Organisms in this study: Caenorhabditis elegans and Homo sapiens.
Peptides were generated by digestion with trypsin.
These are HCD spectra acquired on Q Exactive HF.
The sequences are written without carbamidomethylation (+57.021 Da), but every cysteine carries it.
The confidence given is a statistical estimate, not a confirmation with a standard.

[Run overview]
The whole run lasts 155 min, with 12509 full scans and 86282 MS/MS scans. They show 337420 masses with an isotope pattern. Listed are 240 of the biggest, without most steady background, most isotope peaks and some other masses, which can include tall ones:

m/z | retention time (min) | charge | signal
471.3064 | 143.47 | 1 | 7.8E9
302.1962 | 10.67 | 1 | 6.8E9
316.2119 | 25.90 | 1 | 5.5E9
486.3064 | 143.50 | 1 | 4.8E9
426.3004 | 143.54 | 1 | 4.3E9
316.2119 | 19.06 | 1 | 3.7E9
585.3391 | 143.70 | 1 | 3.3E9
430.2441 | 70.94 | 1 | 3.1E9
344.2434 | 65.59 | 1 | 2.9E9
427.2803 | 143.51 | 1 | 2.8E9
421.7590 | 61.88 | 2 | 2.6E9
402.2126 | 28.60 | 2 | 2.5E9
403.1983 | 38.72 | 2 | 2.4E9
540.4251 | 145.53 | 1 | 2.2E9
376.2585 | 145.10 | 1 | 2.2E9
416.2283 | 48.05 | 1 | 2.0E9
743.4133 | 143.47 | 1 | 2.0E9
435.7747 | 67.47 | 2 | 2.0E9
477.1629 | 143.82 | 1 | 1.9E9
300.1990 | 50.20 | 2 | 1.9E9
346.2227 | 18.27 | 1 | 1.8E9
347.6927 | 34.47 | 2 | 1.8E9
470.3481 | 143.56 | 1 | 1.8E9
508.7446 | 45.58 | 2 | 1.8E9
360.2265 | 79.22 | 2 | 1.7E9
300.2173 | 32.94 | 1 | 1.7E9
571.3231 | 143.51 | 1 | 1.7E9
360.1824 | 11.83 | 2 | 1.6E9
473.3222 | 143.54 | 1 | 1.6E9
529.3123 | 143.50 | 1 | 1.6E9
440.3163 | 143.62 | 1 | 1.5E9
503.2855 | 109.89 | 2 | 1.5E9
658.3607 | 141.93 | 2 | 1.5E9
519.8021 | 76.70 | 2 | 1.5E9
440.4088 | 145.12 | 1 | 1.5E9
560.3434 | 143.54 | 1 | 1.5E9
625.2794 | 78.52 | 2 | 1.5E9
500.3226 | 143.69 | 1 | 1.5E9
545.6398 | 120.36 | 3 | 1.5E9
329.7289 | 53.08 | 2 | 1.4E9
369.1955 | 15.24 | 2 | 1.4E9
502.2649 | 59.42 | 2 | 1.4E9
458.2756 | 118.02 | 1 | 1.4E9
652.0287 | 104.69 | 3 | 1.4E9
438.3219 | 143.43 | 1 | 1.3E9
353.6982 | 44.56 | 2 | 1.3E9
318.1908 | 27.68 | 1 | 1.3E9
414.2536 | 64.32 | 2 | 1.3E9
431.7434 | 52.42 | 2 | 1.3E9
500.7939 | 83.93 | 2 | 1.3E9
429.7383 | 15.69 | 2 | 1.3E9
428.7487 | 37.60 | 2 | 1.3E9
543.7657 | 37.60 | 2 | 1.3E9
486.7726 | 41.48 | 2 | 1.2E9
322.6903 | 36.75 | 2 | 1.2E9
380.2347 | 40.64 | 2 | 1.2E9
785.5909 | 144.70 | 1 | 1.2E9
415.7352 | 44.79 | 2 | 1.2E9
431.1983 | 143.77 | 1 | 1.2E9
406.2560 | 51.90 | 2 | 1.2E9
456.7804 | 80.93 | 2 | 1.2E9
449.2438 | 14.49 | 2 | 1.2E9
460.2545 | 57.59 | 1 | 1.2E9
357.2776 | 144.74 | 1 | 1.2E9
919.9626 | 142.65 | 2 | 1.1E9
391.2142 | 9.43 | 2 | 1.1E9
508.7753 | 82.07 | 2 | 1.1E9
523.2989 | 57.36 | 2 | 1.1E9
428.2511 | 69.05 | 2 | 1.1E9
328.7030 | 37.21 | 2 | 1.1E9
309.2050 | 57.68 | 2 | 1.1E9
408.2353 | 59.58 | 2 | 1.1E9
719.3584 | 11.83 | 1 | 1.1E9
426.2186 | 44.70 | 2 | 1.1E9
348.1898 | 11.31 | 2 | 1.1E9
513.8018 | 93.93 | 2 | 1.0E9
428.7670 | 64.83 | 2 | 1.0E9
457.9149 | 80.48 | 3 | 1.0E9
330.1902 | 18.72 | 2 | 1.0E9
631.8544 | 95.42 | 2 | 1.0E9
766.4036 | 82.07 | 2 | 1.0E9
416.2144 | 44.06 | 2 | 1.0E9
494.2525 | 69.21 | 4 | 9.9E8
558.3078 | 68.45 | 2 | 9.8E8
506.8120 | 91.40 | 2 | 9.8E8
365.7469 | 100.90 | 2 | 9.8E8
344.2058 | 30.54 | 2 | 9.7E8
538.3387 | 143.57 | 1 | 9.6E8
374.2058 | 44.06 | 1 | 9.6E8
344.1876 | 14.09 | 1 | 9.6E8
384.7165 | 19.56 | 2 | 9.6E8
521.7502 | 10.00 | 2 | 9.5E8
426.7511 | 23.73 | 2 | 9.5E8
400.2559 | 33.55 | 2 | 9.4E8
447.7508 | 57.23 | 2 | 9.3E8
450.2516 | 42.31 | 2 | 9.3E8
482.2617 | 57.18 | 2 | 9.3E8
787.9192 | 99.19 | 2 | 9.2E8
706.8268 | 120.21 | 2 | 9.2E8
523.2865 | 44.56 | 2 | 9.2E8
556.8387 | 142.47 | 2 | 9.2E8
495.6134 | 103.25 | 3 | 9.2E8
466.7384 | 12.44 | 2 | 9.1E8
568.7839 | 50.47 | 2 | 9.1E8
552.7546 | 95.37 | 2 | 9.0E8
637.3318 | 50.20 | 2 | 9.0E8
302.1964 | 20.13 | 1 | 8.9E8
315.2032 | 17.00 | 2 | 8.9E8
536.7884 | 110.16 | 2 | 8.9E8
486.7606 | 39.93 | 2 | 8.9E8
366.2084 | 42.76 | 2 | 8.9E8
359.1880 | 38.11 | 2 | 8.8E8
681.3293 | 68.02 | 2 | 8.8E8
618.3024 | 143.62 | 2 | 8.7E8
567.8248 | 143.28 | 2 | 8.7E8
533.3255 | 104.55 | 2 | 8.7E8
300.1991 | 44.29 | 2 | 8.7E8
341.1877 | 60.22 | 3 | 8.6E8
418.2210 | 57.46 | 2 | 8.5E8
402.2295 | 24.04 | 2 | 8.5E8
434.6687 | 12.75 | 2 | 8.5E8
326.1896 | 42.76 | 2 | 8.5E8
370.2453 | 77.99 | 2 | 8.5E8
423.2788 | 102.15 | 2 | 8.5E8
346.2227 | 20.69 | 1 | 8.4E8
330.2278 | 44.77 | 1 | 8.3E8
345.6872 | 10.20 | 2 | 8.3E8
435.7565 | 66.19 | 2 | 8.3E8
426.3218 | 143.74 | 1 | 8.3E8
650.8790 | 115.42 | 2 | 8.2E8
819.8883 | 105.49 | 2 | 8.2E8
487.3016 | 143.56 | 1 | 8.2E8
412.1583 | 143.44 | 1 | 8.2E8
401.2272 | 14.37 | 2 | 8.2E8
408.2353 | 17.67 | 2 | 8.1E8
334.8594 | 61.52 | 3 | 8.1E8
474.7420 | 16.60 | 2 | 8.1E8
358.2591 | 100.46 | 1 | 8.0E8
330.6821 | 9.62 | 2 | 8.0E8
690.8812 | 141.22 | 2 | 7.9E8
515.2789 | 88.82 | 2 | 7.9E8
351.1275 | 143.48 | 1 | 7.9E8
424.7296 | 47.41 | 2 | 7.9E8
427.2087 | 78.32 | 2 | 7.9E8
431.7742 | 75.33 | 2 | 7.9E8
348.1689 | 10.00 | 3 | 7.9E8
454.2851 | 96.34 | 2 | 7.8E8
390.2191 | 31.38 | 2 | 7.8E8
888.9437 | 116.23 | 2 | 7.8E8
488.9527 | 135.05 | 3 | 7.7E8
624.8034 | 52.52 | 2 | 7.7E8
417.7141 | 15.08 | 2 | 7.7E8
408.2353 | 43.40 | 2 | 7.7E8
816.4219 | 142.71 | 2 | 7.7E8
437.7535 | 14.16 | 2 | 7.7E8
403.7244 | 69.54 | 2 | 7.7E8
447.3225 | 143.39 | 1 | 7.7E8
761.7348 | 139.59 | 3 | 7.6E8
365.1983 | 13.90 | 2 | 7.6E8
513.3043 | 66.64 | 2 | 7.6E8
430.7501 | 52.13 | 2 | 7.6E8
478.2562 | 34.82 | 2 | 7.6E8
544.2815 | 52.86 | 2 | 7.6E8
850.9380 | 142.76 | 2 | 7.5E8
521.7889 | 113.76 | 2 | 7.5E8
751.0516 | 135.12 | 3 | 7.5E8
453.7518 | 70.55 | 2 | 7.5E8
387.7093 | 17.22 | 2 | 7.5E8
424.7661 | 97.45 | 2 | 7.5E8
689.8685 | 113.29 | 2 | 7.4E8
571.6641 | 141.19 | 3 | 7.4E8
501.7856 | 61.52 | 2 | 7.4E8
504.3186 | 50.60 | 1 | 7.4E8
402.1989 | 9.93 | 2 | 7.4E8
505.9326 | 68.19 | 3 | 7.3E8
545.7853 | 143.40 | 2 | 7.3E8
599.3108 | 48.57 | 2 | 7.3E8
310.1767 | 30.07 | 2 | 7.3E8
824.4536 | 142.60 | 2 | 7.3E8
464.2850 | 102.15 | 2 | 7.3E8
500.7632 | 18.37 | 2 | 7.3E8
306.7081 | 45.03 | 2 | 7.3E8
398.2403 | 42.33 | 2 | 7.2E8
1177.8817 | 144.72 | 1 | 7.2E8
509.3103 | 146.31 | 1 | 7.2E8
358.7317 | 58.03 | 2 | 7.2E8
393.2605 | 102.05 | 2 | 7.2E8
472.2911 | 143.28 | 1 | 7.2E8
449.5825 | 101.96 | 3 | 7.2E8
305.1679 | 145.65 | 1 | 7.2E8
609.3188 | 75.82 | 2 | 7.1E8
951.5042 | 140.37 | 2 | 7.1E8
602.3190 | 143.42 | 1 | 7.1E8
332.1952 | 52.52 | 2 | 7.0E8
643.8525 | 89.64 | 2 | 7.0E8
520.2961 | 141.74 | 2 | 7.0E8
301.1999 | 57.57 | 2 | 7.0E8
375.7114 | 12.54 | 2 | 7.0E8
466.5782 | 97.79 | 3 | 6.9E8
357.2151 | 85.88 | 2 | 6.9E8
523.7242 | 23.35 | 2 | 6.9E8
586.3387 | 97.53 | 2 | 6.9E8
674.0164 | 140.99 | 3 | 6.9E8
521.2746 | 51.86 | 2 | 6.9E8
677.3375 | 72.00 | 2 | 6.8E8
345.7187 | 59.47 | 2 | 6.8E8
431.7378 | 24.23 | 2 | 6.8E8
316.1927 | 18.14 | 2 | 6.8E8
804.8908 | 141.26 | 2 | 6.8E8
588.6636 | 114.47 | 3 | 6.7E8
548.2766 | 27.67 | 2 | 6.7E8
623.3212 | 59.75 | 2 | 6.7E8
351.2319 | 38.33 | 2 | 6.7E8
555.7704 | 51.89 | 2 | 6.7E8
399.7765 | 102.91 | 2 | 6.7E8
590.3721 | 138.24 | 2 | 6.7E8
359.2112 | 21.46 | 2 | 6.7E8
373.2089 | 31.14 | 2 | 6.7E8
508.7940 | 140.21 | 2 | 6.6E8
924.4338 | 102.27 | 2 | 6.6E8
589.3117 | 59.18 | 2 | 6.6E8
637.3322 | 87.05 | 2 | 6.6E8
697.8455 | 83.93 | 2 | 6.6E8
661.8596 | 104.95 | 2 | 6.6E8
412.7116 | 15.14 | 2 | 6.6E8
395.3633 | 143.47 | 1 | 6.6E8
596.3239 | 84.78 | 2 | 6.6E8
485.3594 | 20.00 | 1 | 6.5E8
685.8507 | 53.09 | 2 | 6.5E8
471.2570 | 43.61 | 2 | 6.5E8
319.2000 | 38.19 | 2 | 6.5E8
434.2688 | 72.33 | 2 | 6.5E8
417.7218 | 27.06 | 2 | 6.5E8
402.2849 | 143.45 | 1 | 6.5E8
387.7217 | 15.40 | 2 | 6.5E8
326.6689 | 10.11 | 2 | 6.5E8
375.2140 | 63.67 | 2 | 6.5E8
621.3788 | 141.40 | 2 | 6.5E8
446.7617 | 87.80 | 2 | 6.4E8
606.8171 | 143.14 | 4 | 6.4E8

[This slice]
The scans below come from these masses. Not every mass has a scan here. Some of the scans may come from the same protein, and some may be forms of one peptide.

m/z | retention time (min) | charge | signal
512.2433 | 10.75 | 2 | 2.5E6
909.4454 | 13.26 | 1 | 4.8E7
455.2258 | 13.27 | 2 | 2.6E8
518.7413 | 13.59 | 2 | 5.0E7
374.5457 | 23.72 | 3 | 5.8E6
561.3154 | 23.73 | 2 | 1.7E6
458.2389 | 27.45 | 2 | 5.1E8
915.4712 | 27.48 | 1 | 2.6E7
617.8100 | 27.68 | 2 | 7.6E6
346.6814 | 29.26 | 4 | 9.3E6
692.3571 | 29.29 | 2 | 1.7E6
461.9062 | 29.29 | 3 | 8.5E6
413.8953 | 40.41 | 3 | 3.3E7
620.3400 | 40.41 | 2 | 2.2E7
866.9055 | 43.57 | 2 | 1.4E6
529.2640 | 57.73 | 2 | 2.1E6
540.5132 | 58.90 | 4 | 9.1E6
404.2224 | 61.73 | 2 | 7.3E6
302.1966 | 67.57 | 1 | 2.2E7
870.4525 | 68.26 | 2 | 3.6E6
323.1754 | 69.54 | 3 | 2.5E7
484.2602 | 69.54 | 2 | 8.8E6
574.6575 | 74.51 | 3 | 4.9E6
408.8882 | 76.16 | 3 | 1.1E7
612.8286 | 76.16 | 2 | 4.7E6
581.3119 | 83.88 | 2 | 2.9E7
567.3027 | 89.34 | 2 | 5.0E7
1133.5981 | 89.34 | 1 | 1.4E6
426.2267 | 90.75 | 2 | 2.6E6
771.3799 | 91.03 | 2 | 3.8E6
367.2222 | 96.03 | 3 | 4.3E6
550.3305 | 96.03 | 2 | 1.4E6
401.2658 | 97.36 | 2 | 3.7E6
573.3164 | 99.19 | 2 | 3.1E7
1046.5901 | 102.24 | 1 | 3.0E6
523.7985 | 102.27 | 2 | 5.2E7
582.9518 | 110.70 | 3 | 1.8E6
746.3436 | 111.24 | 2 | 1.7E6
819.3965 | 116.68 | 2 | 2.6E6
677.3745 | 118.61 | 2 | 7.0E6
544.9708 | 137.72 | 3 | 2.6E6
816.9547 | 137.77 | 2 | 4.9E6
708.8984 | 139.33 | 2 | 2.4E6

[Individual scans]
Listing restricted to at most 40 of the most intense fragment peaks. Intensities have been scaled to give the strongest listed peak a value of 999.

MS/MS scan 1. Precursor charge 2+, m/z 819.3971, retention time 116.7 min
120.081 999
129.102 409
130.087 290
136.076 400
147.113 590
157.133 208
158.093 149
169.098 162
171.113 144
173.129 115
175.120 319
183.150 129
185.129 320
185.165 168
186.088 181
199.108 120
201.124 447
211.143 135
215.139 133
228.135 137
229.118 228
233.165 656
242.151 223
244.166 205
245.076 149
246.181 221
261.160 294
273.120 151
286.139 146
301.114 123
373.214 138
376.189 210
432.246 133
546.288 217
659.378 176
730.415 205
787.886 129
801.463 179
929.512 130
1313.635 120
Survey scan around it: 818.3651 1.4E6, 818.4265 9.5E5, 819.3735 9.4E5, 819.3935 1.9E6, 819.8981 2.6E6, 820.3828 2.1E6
Ions assigned:
147.113: y1
246.181: y2
432.246: y4
546.288: y5
659.378: y6
730.415: y7
929.512: y9
261.160: b2
376.189: b3
129.102: y1-H2O
130.087: y1-NH3
1313.635: y13-CH4SO
233.165: a2
157.133: int AL-CO
185.129: int AL
201.124: int LD-CO
228.135: int LN
229.118: int LD
245.076: int DE
286.139: int GEV
301.114: int NGE
120.081: F immonium
Top candidate: FLDEGM[Oxidation]QAALNGEVK [secure]

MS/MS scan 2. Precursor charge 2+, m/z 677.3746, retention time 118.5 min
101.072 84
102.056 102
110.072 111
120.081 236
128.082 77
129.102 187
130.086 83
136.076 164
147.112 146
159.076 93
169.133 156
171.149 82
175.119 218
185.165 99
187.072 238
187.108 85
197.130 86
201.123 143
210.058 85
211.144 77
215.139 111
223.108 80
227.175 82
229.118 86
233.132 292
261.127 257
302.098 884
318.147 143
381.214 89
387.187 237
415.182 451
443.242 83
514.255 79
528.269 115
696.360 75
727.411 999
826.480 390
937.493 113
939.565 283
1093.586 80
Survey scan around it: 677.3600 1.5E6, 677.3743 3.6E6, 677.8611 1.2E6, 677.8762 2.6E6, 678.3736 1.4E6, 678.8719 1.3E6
Ions assigned:
175.119: y1
727.411: y7
826.480: y8
939.565: y9
187.072: b2
302.098: b3
415.182: b4
528.269: b5
159.076: a2
387.187: a4
169.133: int VP-CO
197.130: int VP
201.123: int SL
227.175: int II
229.118: int DI
Top candidate: DADIIVPSAPSLR [secure]

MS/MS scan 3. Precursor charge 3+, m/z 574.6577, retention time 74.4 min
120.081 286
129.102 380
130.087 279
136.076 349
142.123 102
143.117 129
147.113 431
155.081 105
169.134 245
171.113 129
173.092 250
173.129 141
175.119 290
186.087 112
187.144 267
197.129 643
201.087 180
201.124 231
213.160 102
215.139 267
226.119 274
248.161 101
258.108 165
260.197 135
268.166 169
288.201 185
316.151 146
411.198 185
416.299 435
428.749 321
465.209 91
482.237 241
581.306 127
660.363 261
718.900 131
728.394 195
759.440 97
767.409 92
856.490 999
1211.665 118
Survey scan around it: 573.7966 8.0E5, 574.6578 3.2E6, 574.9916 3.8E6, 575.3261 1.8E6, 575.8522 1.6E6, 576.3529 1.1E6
Ions assigned:
147.113: y1
416.299: y3
660.363: y5
759.440: y6
856.490: y7
428.749: y7++
1211.665: y11
718.900: y13++
215.139: b2
767.409: b8
129.102: y1-H2O
130.087: y1-NH3
197.129: b2-H2O
268.166: b3-H2O
187.144: a2
143.117: int AV-CO
155.081: int TA-H2O
171.113: int AV
173.092: int TA
186.087: int QG
226.119: int PQ
411.198: int PQGQ
482.237: int PQGQA
581.306: int PQGQAV
Top candidate: ITAPQGQAVPVEDIRK [secure]

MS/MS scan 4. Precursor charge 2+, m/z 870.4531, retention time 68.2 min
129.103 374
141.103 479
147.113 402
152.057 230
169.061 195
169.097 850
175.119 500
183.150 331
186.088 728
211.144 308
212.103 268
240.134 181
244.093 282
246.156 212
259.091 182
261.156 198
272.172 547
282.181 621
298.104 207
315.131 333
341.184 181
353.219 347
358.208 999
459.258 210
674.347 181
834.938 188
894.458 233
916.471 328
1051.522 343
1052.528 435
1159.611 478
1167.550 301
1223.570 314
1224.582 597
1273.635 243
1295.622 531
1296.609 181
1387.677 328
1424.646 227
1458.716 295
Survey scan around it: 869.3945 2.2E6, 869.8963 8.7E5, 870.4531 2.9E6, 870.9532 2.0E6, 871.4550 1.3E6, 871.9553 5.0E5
Ions assigned: nothing assigned
Top candidate: unknown

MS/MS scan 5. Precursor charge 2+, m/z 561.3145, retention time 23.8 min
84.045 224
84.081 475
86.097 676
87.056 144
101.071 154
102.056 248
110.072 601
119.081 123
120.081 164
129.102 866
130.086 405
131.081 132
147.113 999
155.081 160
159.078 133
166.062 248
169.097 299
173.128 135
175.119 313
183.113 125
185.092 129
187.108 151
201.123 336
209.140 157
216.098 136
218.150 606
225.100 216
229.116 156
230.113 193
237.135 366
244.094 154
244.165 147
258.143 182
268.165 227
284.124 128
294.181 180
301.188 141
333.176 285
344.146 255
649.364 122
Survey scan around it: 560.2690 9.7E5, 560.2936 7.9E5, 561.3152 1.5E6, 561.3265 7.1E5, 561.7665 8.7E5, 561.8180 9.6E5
Ions assigned:
147.113: y1
218.150: y2
649.364: y6
237.135: b2
129.102: y1-H2O
130.086: y1-NH3
201.123: y2-NH3
209.140: a2
84.081: K-NH3 immonium
87.056: N immonium
110.072: H immonium
120.081: F immonium
Top candidate: VHHVFANVAK [probable]

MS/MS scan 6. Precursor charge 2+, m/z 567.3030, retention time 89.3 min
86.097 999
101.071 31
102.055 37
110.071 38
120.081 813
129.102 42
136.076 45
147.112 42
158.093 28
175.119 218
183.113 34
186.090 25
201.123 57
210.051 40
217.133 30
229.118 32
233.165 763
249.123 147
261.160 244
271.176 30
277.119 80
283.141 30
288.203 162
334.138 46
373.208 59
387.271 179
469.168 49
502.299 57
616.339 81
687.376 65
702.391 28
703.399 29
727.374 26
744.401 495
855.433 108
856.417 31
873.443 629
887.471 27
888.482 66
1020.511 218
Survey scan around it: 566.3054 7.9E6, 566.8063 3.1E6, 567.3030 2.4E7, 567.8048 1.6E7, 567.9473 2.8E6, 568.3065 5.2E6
Ions assigned:
175.119: y1
288.203: y2
387.271: y3
502.299: y4
616.339: y5
687.376: y6
744.401: y7
873.443: y8
1020.511: y9
261.160: b2
158.093: y1-NH3
271.176: y2-NH3
727.374: y7-NH3
855.433: y8-H2O
856.417: y8-NH3
233.165: a2
249.123: int FE-CO
277.119: int FE
334.138: int FEG
86.097: L/I immonium
102.055: E immonium
120.081: F immonium
Top candidate: IFEGANDVLR [secure]

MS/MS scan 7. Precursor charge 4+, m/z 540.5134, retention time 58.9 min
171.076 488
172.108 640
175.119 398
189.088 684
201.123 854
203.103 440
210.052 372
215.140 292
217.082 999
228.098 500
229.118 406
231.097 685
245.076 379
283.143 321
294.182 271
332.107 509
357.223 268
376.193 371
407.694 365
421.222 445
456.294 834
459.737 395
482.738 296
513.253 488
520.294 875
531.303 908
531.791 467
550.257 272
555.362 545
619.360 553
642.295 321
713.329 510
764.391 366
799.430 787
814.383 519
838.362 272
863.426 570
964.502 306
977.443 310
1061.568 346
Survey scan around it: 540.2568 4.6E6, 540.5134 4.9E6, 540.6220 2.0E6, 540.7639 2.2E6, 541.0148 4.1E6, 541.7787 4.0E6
Ions assigned:
175.119: y1
376.193: y3
513.253: y4
642.295: y5
713.329: y6
814.383: y7
407.694: y7++
977.443: y8
Top candidate: APIRPDQEQFYTAEHSNR [probable]

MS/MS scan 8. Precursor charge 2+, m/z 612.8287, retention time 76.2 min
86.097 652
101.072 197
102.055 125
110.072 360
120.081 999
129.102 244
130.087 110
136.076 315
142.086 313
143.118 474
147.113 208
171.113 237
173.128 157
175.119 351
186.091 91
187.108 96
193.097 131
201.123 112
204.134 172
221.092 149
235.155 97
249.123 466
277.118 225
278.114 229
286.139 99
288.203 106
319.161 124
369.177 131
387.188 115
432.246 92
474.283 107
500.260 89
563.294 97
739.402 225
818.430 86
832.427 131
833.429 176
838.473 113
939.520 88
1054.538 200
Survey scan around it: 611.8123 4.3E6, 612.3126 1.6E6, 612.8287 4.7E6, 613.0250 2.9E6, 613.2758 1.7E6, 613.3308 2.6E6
Ions assigned:
175.119: y1
288.203: y2
474.283: y3
739.402: y5
838.473: y6
939.520: y7
1054.538: y8
563.294: y9++
171.113: b2
286.139: b3
387.188: b4
369.177: b4-H2O
143.118: a2
86.097: L/I immonium
101.072: Q immonium
110.072: H immonium
Top candidate: VADTVQHWLR [secure]

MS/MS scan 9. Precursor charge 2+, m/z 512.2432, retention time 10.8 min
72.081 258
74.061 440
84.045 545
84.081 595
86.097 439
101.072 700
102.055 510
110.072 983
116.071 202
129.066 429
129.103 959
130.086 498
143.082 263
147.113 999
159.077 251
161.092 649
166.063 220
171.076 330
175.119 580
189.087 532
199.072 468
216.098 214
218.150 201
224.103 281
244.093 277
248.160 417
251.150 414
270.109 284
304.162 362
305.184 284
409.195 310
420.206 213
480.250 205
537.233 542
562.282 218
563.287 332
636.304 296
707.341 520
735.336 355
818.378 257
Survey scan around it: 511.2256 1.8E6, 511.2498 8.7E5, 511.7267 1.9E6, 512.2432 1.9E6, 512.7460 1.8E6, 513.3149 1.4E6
Ions assigned:
147.113: y1
248.160: y2
537.233: y4
636.304: y5
707.341: y6
189.087: b2
129.103: y1-H2O
130.086: y1-NH3
818.378: y7-NH3
409.195: y7-H2O++
171.076: b2-H2O
74.061: a1
161.092: a2
72.081: V immonium
84.045: E-H2O immonium
84.081: K-NH3 immonium
101.072: Q immonium
102.055: E immonium
Top candidate: TSQAVCETK [secure]

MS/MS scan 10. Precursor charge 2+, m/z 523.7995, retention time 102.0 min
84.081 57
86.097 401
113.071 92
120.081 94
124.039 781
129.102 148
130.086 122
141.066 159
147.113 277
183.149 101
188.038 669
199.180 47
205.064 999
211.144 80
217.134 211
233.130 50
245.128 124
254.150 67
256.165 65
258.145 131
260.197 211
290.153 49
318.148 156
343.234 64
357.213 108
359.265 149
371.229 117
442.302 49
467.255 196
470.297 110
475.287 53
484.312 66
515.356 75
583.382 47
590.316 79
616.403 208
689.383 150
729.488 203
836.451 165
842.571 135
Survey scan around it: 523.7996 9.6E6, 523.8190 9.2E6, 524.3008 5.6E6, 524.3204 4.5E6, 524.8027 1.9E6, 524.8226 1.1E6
Ions assigned:
147.113: y1
260.197: y2
475.287: y4
590.316: y5
689.383: y6
836.451: y7
467.255: y8++
211.144: b2
129.102: y1-H2O
130.086: y1-NH3
183.149: a2
84.081: K-NH3 immonium
86.097: L/I immonium
120.081: F immonium
Top candidate: LPFVDQSIK [secure]

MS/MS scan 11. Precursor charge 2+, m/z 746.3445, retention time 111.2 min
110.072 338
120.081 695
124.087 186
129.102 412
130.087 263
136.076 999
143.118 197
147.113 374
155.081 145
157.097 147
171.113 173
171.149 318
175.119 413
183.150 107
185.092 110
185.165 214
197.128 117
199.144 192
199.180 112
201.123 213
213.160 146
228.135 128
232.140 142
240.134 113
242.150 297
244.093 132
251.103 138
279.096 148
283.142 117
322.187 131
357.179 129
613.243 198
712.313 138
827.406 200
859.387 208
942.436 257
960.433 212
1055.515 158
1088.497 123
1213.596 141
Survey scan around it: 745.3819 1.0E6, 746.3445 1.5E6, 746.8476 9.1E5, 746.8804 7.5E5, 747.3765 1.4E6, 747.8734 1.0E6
Ions assigned:
175.119: y1
322.187: y2
827.406: y6
942.436: y7
1055.515: y8
1213.596: y10
279.096: b2
251.103: a2
357.179: int LDQ
120.081: F immonium
136.076: Y immonium
Top candidate: YDGTLDQETFFR [secure]

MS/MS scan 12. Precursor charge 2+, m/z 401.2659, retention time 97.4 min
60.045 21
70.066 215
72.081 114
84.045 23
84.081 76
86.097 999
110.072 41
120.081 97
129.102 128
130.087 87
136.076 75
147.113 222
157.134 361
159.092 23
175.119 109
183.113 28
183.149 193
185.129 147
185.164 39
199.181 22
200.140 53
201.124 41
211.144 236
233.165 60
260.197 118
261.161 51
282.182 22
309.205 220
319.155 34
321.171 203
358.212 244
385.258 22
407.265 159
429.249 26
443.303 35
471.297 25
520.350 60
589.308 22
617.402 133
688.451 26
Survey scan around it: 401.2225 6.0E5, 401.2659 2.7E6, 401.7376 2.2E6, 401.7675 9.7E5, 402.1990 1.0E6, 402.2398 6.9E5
Ions assigned:
147.113: y1
260.197: y2
407.265: y3
520.350: y4
617.402: y5
309.205: y5++
185.129: b2
282.182: b3
129.102: y1-H2O
130.087: y1-NH3
157.134: a2
183.149: int PI-CO
211.144: int PI
233.165: int IF-CO
261.161: int IF
358.212: int PIF
429.249: int APIF
471.297: int PIFI
70.066: P immonium
84.081: K-NH3 immonium
86.097: L/I immonium
120.081: F immonium
Top candidate: IAPIFIK [secure]

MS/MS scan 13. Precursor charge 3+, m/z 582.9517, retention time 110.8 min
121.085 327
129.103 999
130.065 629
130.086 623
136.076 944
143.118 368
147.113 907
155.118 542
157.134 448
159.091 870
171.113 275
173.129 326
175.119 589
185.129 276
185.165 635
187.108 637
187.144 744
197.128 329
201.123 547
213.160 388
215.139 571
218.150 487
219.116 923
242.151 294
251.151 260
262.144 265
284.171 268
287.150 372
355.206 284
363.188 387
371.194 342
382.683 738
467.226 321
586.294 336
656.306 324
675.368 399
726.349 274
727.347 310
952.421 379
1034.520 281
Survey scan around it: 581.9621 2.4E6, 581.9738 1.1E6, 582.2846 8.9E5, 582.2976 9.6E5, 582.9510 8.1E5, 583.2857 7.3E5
Ions assigned:
147.113: y1
363.188: y3
675.368: y6
1034.520: y9
586.294: y10++
129.103: y1-H2O
130.086: y1-NH3
219.116: a2
467.226: int TDLH
Top candidate: M[Oxidation]VTDLHDMLALQTDK [probable]

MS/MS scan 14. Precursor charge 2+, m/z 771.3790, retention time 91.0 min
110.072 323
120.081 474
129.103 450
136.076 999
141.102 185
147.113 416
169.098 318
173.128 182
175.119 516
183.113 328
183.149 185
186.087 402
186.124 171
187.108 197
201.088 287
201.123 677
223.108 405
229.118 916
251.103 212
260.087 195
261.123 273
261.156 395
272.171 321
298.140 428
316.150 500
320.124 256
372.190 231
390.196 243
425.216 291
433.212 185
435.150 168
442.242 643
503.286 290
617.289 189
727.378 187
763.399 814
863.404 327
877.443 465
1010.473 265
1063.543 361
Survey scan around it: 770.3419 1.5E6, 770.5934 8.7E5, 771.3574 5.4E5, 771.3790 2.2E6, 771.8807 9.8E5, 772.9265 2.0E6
Ions assigned:
147.113: y1
261.156: y2
390.196: y3
503.286: y4
763.399: y6
877.443: y7
1063.543: y9
229.118: b2
316.150: b3
129.103: y1-H2O
372.190: y3-H2O
298.140: b3-H2O
201.123: a2
169.098: int SV-H2O
187.108: int SV
223.108: int SY-CO
251.103: int SY
261.123: int PY
617.289: int PYLEN
136.076: Y immonium
Top candidate: LDSYSVNPYLENK [secure]

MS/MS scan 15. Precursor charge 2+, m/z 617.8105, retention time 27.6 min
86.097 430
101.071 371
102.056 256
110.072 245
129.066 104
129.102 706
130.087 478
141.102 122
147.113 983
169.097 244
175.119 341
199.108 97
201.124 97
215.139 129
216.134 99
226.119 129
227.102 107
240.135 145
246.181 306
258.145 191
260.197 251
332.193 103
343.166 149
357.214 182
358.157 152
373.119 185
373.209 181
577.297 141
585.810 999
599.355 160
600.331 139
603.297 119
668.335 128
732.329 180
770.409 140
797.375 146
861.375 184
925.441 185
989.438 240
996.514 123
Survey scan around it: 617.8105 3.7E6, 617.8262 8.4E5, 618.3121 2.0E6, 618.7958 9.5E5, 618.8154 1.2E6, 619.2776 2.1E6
Ions assigned:
147.113: y1
246.181: y2
373.209: y6++
603.297: b5
732.329: b6
861.375: b7
989.438: b8
129.102: y1-H2O
130.087: y1-NH3
357.214: y3-NH3
668.335: b6-CH4SO
358.157: b6-NH3++
797.375: b7-CH4SO
925.441: b8-CH4SO
585.810: precursor-CH4SO++
86.097: L/I immonium
101.071: Q immonium
102.056: E immonium
Top candidate: RADM[Oxidation]LEEQVK [secure]

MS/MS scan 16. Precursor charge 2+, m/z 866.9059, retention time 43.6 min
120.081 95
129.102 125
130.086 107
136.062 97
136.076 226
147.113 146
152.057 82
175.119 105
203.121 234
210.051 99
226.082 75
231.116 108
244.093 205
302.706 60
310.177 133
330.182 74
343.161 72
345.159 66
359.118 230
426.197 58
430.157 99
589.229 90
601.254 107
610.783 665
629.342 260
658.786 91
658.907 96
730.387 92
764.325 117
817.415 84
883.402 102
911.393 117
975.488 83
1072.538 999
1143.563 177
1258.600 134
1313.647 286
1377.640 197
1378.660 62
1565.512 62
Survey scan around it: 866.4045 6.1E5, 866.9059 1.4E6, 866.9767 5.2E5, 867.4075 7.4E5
Ions assigned:
175.119: y1
629.342: y6
730.387: y7
817.415: y8
975.488: y10
1072.538: y11
1143.563: y12
1258.600: y13
231.116: b2
345.159: b3
589.229: b5
203.121: a2
343.161: int VNE
359.118: int NED
430.157: int NEDA
Top candidate: MVNEDAPGTSTPAAQSR with an M+1 precursor [secure]

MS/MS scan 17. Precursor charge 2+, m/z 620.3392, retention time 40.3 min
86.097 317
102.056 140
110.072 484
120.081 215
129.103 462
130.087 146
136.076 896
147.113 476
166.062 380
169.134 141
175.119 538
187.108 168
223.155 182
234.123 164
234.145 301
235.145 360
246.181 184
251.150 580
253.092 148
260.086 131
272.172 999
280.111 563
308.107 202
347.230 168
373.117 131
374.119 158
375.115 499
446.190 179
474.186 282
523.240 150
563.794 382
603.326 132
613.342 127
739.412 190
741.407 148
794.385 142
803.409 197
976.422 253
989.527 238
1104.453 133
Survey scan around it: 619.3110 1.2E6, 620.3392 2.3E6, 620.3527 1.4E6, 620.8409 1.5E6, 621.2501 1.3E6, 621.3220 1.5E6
Ions assigned:
147.113: y1
234.145: y2
347.230: y3
989.527: y10
563.794: y11++
251.150: b2
794.385: b8
129.103: y1-H2O
130.087: y1-NH3
223.155: a2
260.086: int DSG
86.097: L/I immonium
110.072: H immonium
Top candidate: IHDSGANVVLSK [secure]

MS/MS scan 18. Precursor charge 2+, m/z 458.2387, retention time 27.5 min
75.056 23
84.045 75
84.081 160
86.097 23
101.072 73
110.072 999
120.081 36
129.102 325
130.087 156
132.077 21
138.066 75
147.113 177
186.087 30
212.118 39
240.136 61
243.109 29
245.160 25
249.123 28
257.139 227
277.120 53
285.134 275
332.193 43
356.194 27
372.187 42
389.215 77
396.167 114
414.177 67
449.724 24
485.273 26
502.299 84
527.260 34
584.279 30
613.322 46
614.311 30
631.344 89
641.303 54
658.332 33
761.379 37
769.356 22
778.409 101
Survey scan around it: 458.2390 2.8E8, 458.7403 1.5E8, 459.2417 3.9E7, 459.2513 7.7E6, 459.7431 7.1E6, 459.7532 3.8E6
Ions assigned:
147.113: y1
332.193: y3
389.215: y4
502.299: y5
631.344: y6
778.409: y7
285.134: b2
414.177: b3
527.260: b4
584.279: b5
641.303: b6
769.356: b7
129.102: y1-H2O
130.087: y1-NH3
372.187: y4-NH3
485.273: y5-NH3
614.311: y6-NH3
761.379: y7-NH3
396.167: b3-H2O
257.139: a2
449.724: precursor-NH3++
186.087: int GQ
243.109: int GGQ
249.123: int FE-CO
277.120: int FE
356.194: int LGGQ
84.045: E-H2O immonium
84.081: K-NH3 immonium
86.097: L/I immonium
101.072: Q immonium
110.072: H immonium
120.081: F immonium
Top candidate: HFELGGQK [secure]

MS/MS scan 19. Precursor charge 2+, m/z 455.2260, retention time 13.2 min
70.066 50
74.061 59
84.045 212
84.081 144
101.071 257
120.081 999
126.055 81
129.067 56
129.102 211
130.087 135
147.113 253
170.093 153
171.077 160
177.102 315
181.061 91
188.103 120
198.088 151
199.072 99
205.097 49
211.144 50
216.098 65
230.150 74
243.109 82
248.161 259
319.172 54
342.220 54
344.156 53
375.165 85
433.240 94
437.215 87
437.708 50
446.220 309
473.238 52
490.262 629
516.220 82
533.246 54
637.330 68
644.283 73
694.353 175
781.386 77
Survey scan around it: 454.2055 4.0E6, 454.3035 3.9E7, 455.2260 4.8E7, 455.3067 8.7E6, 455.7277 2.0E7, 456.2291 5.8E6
Ions assigned:
147.113: y1
248.161: y2
433.240: y4
490.262: y5
637.330: y6
319.172: y6++
694.353: y7
781.386: y8
216.098: b2
129.102: y1-H2O
130.087: y1-NH3
230.150: y2-H2O
473.238: y5-NH3
198.088: b2-H2O
199.072: b2-NH3
516.220: b6-H2O
644.283: b7-H2O
101.071: a1
188.103: a2
446.220: precursor-H2O++
177.102: int GF-CO
205.097: int GF
243.109: int GGQ
344.156: int GGQT
74.061: T immonium
84.045: Q-NH3 immonium
84.081: K-NH3 immonium
120.081: F immonium
Top candidate: QSGFGGQTK [secure]

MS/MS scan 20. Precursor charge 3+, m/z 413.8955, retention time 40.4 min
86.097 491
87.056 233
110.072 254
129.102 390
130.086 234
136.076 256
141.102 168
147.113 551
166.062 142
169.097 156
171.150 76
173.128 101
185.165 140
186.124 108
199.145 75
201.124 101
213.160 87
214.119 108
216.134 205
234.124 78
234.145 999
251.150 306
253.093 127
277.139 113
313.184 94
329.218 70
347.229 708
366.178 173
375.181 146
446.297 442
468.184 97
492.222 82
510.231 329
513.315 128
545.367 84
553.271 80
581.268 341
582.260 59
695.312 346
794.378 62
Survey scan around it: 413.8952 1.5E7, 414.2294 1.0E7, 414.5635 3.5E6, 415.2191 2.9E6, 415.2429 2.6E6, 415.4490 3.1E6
Same neutral mass as scan 17, in a different charge state and at about the same time. The peaks in common include scan 17's b2, b8, y1, y2 and y3.
Ions assigned:
147.113: y1
234.145: y2
347.229: y3
446.297: y4
545.367: y5
251.150: b2
366.178: b3
510.231: b5
581.268: b6
695.312: b7
794.378: b8
129.102: y1-H2O
130.086: y1-NH3
216.134: y2-H2O
329.218: y3-H2O
492.222: b5-H2O
553.271: a6
171.150: int VV-CO
173.128: int LS-CO
185.165: int VL-CO
186.124: int NV-CO
199.145: int VV
201.124: int LS
213.160: int VL
214.119: int NV
253.093: int HD
313.184: int NVV
86.097: L/I immonium
87.056: N immonium
110.072: H immonium
Top candidate: IHDSGANVVLSK [secure]

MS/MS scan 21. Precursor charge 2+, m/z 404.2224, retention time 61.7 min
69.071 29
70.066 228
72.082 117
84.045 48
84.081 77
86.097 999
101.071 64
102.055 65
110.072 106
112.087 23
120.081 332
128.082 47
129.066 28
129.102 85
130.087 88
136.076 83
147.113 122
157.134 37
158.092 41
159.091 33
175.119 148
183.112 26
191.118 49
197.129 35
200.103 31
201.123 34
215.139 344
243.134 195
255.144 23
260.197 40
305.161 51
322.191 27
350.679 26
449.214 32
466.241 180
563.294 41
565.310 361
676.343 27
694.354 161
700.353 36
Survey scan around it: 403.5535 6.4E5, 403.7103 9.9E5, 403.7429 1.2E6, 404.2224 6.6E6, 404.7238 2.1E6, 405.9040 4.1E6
Ions assigned:
175.119: y1
322.191: y2
466.241: y4
565.310: y5
694.354: y6
243.134: b2
158.092: y1-NH3
305.161: y2-NH3
449.214: y4-NH3
676.343: y6-H2O
215.139: a2
72.082: V immonium
84.045: E-H2O immonium
86.097: L/I immonium
102.055: E immonium
112.087: R-NH3 immonium
120.081: F immonium
Top candidate: IEVGSFR [probable]

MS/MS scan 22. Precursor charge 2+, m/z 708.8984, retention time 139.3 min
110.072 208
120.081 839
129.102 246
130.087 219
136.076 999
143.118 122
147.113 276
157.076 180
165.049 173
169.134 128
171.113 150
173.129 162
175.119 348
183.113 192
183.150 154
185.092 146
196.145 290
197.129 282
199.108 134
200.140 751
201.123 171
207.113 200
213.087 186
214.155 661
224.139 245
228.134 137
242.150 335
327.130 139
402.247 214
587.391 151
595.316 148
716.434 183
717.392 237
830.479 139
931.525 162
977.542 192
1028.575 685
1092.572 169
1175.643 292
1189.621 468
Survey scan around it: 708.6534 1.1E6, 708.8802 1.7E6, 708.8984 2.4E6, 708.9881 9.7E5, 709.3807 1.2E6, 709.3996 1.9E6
Ions assigned:
175.119: y1
402.247: y3
717.392: y6
830.479: y7
931.525: y8
1028.575: y9
1175.643: y10
242.150: b2
224.139: b2-H2O
214.155: a2
120.081: F immonium
Top candidate: QIFPTLSIDQVR [secure]

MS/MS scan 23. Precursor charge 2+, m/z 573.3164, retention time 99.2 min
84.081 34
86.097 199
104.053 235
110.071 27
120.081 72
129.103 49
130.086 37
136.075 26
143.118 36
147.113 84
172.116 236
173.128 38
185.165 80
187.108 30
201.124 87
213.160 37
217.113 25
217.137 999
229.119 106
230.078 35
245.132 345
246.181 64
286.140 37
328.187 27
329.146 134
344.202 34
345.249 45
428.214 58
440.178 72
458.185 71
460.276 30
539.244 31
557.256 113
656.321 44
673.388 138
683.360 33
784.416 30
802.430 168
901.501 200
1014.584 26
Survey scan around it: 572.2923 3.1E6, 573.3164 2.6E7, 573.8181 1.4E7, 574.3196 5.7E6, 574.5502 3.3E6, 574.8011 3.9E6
Ions assigned:
147.113: y1
246.181: y2
345.249: y3
460.276: y4
673.388: y6
802.430: y7
901.501: y8
1014.584: y9
245.132: b2
344.202: b3
129.103: y1-H2O
130.086: y1-NH3
784.416: y7-H2O
217.137: a2
185.165: int LV-CO
201.124: int VE-CO
213.160: int LV
229.119: int VE
230.078: int ND
328.187: int VEV
329.146: int VND
428.214: int VNDV
458.185: int EVND
84.081: K-NH3 immonium
86.097: L/I immonium
104.053: M immonium
Top candidate: MLVEVNDVVK [secure]

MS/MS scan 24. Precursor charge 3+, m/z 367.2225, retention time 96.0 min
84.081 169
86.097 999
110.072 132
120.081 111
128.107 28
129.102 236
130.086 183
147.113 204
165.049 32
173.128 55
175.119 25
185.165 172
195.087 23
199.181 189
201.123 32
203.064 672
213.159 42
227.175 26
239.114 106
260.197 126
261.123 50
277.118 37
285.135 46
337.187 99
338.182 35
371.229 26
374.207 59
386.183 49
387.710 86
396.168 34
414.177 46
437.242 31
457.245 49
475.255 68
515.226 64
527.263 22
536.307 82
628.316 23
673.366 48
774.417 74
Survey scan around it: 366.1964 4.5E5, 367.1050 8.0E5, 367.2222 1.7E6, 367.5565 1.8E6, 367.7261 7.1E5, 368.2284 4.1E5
Ions assigned:
147.113: y1
260.197: y2
536.307: y4
673.366: y5
337.187: y5++
774.417: y6
387.710: y6++
437.242: y7++
227.175: b2
129.102: y1-H2O
130.086: y1-NH3
371.229: y3-H2O
199.181: a2
173.128: int VT-CO
185.165: int LV-CO
201.123: int VT
213.159: int LV
239.114: int TH
277.118: int FE
285.135: int HF
338.182: int VTH
386.183: int THF
396.168: int HFE-H2O
414.177: int HFE
515.226: int THFE
527.263: int HFEL
84.081: K-NH3 immonium
86.097: L/I immonium
110.072: H immonium
120.081: F immonium
Top candidate: LLVTHFELK [secure]

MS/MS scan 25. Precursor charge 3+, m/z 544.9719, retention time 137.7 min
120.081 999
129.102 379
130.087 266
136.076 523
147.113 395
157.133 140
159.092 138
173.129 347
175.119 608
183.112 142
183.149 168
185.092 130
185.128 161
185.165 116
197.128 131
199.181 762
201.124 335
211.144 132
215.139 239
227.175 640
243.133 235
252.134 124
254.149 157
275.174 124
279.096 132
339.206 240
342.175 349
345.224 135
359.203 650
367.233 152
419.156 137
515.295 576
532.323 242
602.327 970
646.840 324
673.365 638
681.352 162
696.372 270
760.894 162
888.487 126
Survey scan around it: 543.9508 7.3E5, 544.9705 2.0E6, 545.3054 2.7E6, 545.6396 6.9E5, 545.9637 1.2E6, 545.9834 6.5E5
Ions assigned:
175.119: y1
359.203: y3
515.295: y5
602.327: y6
673.365: y7
227.175: b2
342.175: y3-NH3
199.181: a2
157.133: int LA-CO
185.092: int PS
185.128: int LA
197.128: int VP
254.149: int GVP
136.076: Y immonium
Top candidate: LLIYAASDLASGVPSR [probable]

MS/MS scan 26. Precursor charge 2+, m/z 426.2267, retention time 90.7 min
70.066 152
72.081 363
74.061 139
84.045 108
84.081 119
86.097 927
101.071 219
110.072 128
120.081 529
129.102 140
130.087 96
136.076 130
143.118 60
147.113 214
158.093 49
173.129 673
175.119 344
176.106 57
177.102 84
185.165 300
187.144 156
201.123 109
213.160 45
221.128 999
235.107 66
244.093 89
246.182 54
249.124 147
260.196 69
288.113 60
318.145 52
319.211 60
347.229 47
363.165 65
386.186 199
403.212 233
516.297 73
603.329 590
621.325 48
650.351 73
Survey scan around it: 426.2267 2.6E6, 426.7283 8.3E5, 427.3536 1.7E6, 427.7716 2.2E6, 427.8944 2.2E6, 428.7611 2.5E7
Ions assigned:
175.119: y1
403.212: y3
516.297: y4
603.329: y5
249.124: b2
158.093: y1-NH3
386.186: y3-NH3
318.145: b3-H2O
74.061: a1
221.128: a2
173.129: int SL-CO
201.123: int SL
235.107: int FS
70.066: P immonium
86.097: L/I immonium
120.081: F immonium
Top candidate: TFSLPMR [secure]

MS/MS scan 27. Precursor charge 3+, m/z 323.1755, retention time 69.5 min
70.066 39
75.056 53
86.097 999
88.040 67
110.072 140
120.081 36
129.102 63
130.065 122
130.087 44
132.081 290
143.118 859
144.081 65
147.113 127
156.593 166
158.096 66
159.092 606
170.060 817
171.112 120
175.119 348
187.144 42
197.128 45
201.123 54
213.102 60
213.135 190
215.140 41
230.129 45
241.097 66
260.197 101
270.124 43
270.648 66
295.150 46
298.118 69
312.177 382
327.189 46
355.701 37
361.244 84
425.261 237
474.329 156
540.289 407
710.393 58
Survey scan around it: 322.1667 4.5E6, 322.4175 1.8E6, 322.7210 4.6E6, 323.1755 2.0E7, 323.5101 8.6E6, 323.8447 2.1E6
Ions assigned:
175.119: y1
312.177: y2
156.593: y2++
425.261: y3
213.135: y3++
540.289: y4
270.648: y4++
327.189: y5++
710.393: y6
355.701: y6++
295.150: y2-NH3
230.129: a2
143.118: int GI-CO
171.112: int GI
86.097: L/I immonium
88.040: D immonium
110.072: H immonium
159.092: W immonium
Top candidate: WAGIDIHR [secure]

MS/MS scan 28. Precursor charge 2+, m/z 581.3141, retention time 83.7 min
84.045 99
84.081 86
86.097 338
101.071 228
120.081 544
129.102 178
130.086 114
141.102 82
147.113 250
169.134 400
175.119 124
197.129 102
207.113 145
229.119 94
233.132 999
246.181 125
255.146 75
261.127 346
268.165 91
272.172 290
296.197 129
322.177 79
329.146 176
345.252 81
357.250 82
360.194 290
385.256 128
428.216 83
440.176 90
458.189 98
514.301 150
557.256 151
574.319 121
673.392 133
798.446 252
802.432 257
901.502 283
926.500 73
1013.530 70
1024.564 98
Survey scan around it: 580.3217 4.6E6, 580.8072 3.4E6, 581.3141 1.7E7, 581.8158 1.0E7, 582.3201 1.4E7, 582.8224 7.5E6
Compared with scan 23, the neutral mass is about 16.00 Da heavier. The peaks in common include scan 23's y1, y2, y3, y6, y7 and y8. Shifted by that mass: scan 23's b2 to 261.127, b3 to 360.194.
Ions assigned:
147.113: y1
246.181: y2
345.252: y3
574.319: y5
673.392: y6
802.432: y7
901.502: y8
261.127: b2
360.194: b3
129.102: y1-H2O
130.086: y1-NH3
197.129: b2-CH4SO
296.197: b3-CH4SO
233.132: a2
229.119: int VE
329.146: int VND
428.216: int VNDV
458.189: int EVND
84.045: E-H2O immonium
84.081: K-NH3 immonium
86.097: L/I immonium
Top candidate: M[Oxidation]LVEVNDVVK [secure]
Likely co-fragmented peptide: FSQGNLEIPR (2+, m/z 580.81): y1 175.119, y2 272.172, y3 385.256, y4 514.301, y7 798.446, y8 926.500

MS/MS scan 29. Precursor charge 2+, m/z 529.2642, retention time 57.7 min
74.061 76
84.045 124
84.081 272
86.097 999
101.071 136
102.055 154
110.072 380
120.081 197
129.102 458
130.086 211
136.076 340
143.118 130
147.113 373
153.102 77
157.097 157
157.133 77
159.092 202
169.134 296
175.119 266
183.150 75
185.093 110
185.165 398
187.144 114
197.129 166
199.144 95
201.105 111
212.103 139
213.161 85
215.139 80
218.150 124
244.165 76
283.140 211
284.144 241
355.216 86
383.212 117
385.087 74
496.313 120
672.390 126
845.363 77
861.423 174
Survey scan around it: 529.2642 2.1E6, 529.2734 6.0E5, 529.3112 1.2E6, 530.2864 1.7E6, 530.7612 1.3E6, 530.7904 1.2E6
Ions assigned:
147.113: y1
218.150: y2
284.144: y5++
845.363: y7
213.161: b2
129.102: y1-H2O
130.086: y1-NH3
185.165: a2
84.081: K-NH3 immonium
86.097: L/I immonium
136.076: Y immonium
Top candidate: VLYDYDAAK [secure]

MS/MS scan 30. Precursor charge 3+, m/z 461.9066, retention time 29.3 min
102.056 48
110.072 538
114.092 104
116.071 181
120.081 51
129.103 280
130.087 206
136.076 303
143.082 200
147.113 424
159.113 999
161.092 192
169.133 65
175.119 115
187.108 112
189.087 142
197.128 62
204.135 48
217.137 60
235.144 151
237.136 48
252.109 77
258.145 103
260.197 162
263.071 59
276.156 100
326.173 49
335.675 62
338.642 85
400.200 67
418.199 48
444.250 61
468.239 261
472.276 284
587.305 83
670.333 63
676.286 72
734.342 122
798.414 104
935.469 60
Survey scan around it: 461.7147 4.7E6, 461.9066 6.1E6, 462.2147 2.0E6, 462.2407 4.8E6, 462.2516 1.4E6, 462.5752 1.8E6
Ions assigned:
147.113: y1
260.197: y2
798.414: y7
935.469: y8
468.239: y8++
187.108: b2
129.103: y1-H2O
130.087: y1-NH3
159.113: a2
237.136: int VH
252.109: int HN
400.200: int YVH
110.072: H immonium
136.076: Y immonium
Top candidate: SVYVHNDATHLK [probable]

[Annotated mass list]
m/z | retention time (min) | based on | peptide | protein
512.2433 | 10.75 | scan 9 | TSQAVCETK | Filaggrin-like (H2L2A2)
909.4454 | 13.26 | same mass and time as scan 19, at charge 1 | QSGFGGQTK | rpl-36A
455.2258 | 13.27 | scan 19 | QSGFGGQTK | rpl-36A
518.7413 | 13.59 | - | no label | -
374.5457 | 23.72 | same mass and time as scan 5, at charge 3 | VHHVFANVAK | coq-5
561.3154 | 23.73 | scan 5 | VHHVFANVAK | coq-5
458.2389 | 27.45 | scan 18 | HFELGGQK | rpl-36A
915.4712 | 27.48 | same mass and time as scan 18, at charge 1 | HFELGGQK | rpl-36A
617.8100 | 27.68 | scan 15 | RADM[Oxidation]LEEQVK | Transmembrane protein 245 (Q21453)
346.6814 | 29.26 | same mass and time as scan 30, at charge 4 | SVYVHNDATHLK | DUF3456 domain-containing protein (Q95QN1)
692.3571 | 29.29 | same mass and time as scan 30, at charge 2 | SVYVHNDATHLK | DUF3456 domain-containing protein (Q95QN1)
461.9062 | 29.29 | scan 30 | SVYVHNDATHLK | DUF3456 domain-containing protein (Q95QN1)
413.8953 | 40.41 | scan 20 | IHDSGANVVLSK | cct-7
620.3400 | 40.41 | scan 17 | IHDSGANVVLSK | cct-7
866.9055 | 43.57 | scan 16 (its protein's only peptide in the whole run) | MVNEDAPGTSTPAAQSR with an M+1 precursor | mat-2 (rests on one peptide)
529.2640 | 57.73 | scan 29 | VLYDYDAAK | abi-1
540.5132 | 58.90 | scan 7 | APIRPDQEQFYTAEHSNR | Uncharacterized protein (Q21821)
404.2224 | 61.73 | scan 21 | IEVGSFR | DUF3456 domain-containing protein (Q95QN1)
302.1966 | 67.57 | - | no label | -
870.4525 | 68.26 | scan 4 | no label | -
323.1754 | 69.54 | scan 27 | WAGIDIHR | cct-7
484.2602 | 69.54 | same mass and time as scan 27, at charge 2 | WAGIDIHR | cct-7
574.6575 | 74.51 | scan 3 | ITAPQGQAVPVEDIRK | agxt-1
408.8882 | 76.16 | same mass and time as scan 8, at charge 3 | VADTVQHWLR | Transmembrane protein 245 (Q21453)
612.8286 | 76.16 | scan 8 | VADTVQHWLR | Transmembrane protein 245 (Q21453)
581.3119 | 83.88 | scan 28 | M[Oxidation]LVEVNDVVK | acdh-12
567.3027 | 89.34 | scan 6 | IFEGANDVLR | acdh-12
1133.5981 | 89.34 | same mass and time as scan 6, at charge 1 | IFEGANDVLR | acdh-12
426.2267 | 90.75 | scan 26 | TFSLPMR | PLCXc domain-containing protein (Q20177)
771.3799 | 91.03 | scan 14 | LDSYSVNPYLENK | PLCXc domain-containing protein (Q20177)
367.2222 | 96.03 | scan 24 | LLVTHFELK | DUF3456 domain-containing protein (Q95QN1)
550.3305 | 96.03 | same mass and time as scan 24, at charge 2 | LLVTHFELK | DUF3456 domain-containing protein (Q95QN1)
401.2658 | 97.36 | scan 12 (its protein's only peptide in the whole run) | IAPIFIK | mat-2 (rests on one peptide)
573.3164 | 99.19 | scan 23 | MLVEVNDVVK | acdh-12
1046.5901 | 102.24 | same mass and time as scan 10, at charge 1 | LPFVDQSIK | Uncharacterized protein (Q21821)
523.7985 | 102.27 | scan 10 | LPFVDQSIK | Uncharacterized protein (Q21821)
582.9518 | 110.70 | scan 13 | M[Oxidation]VTDLHDMLALQTDK | abi-1
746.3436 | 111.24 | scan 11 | YDGTLDQETFFR | prmt-9
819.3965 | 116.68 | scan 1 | FLDEGM[Oxidation]QAALNGEVK | miga-1
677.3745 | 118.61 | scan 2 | DADIIVPSAPSLR | miga-1
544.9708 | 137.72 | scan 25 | LLIYAASDLASGVPSR | -
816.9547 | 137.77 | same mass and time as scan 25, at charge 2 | LLIYAASDLASGVPSR | -
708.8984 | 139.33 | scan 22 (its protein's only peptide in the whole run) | QIFPTLSIDQVR | B3/B4 tRNA-binding domain-containing protein (Q9N3F2) (rests on one peptide)

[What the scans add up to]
- Scans 1 and 2: 2 peptides of MItoGuArdin homolog (miga-1, Q21096). These scans cover residues 63-75 and 242-256 of its 499 residues.
- Scans 6, 23 and 28: 2 peptides of Very long-chain specific acyl-CoA dehydrogenase, mitochondrial (acdh-12, Q19057). These scans cover residues 81-90 and 428-437 of its 613 residues.
- Scans 7 and 10: 2 peptides of Uncharacterized protein (CELE_R07E5.7, Q21821). These scans cover residues 65-73 and 94-111 of its 191 residues.
- Scans 8 and 15: 2 peptides of Transmembrane protein 245 (CELE_M01F1.4, Q21453). These scans cover residues 73-82 and 491-500 of its 808 residues.
- Scans 12 and 16: 2 peptides of Anaphase-promoting complex subunit 1 (mat-2, O18191). These scans cover residues 45-61 and 230-236 of its 1505 residues.
- Scans 13 and 29: 2 peptides of SH3 domain-containing protein (abi-1, Q10929). These scans cover residues 70-84 and 419-427 of its 469 residues.
- Scans 14 and 26: 2 peptides of PLCXc domain-containing protein (CELE_F38E9.1, Q20177). These scans cover residues 273-279 and 326-338 of its 569 residues.
- Scans 17, 20 and 27: 2 peptides of T-complex protein 1 subunit eta (cct-7, Q9TZS5). These scans cover residues 279-290 and 472-479 of its 535 residues.
- Scans 18 and 19: 2 peptides of Large ribosomal subunit protein eL42 (rpl-36A, P48166). These scans cover residues 46-54 and 89-96 of its 105 residues.
- Scans 21, 24 and 30: 3 peptides of DUF3456 domain-containing protein (CELE_F01F1.15, Q95QN1). These scans cover residues 31-39, 49-55 and 102-113 of its 193 residues.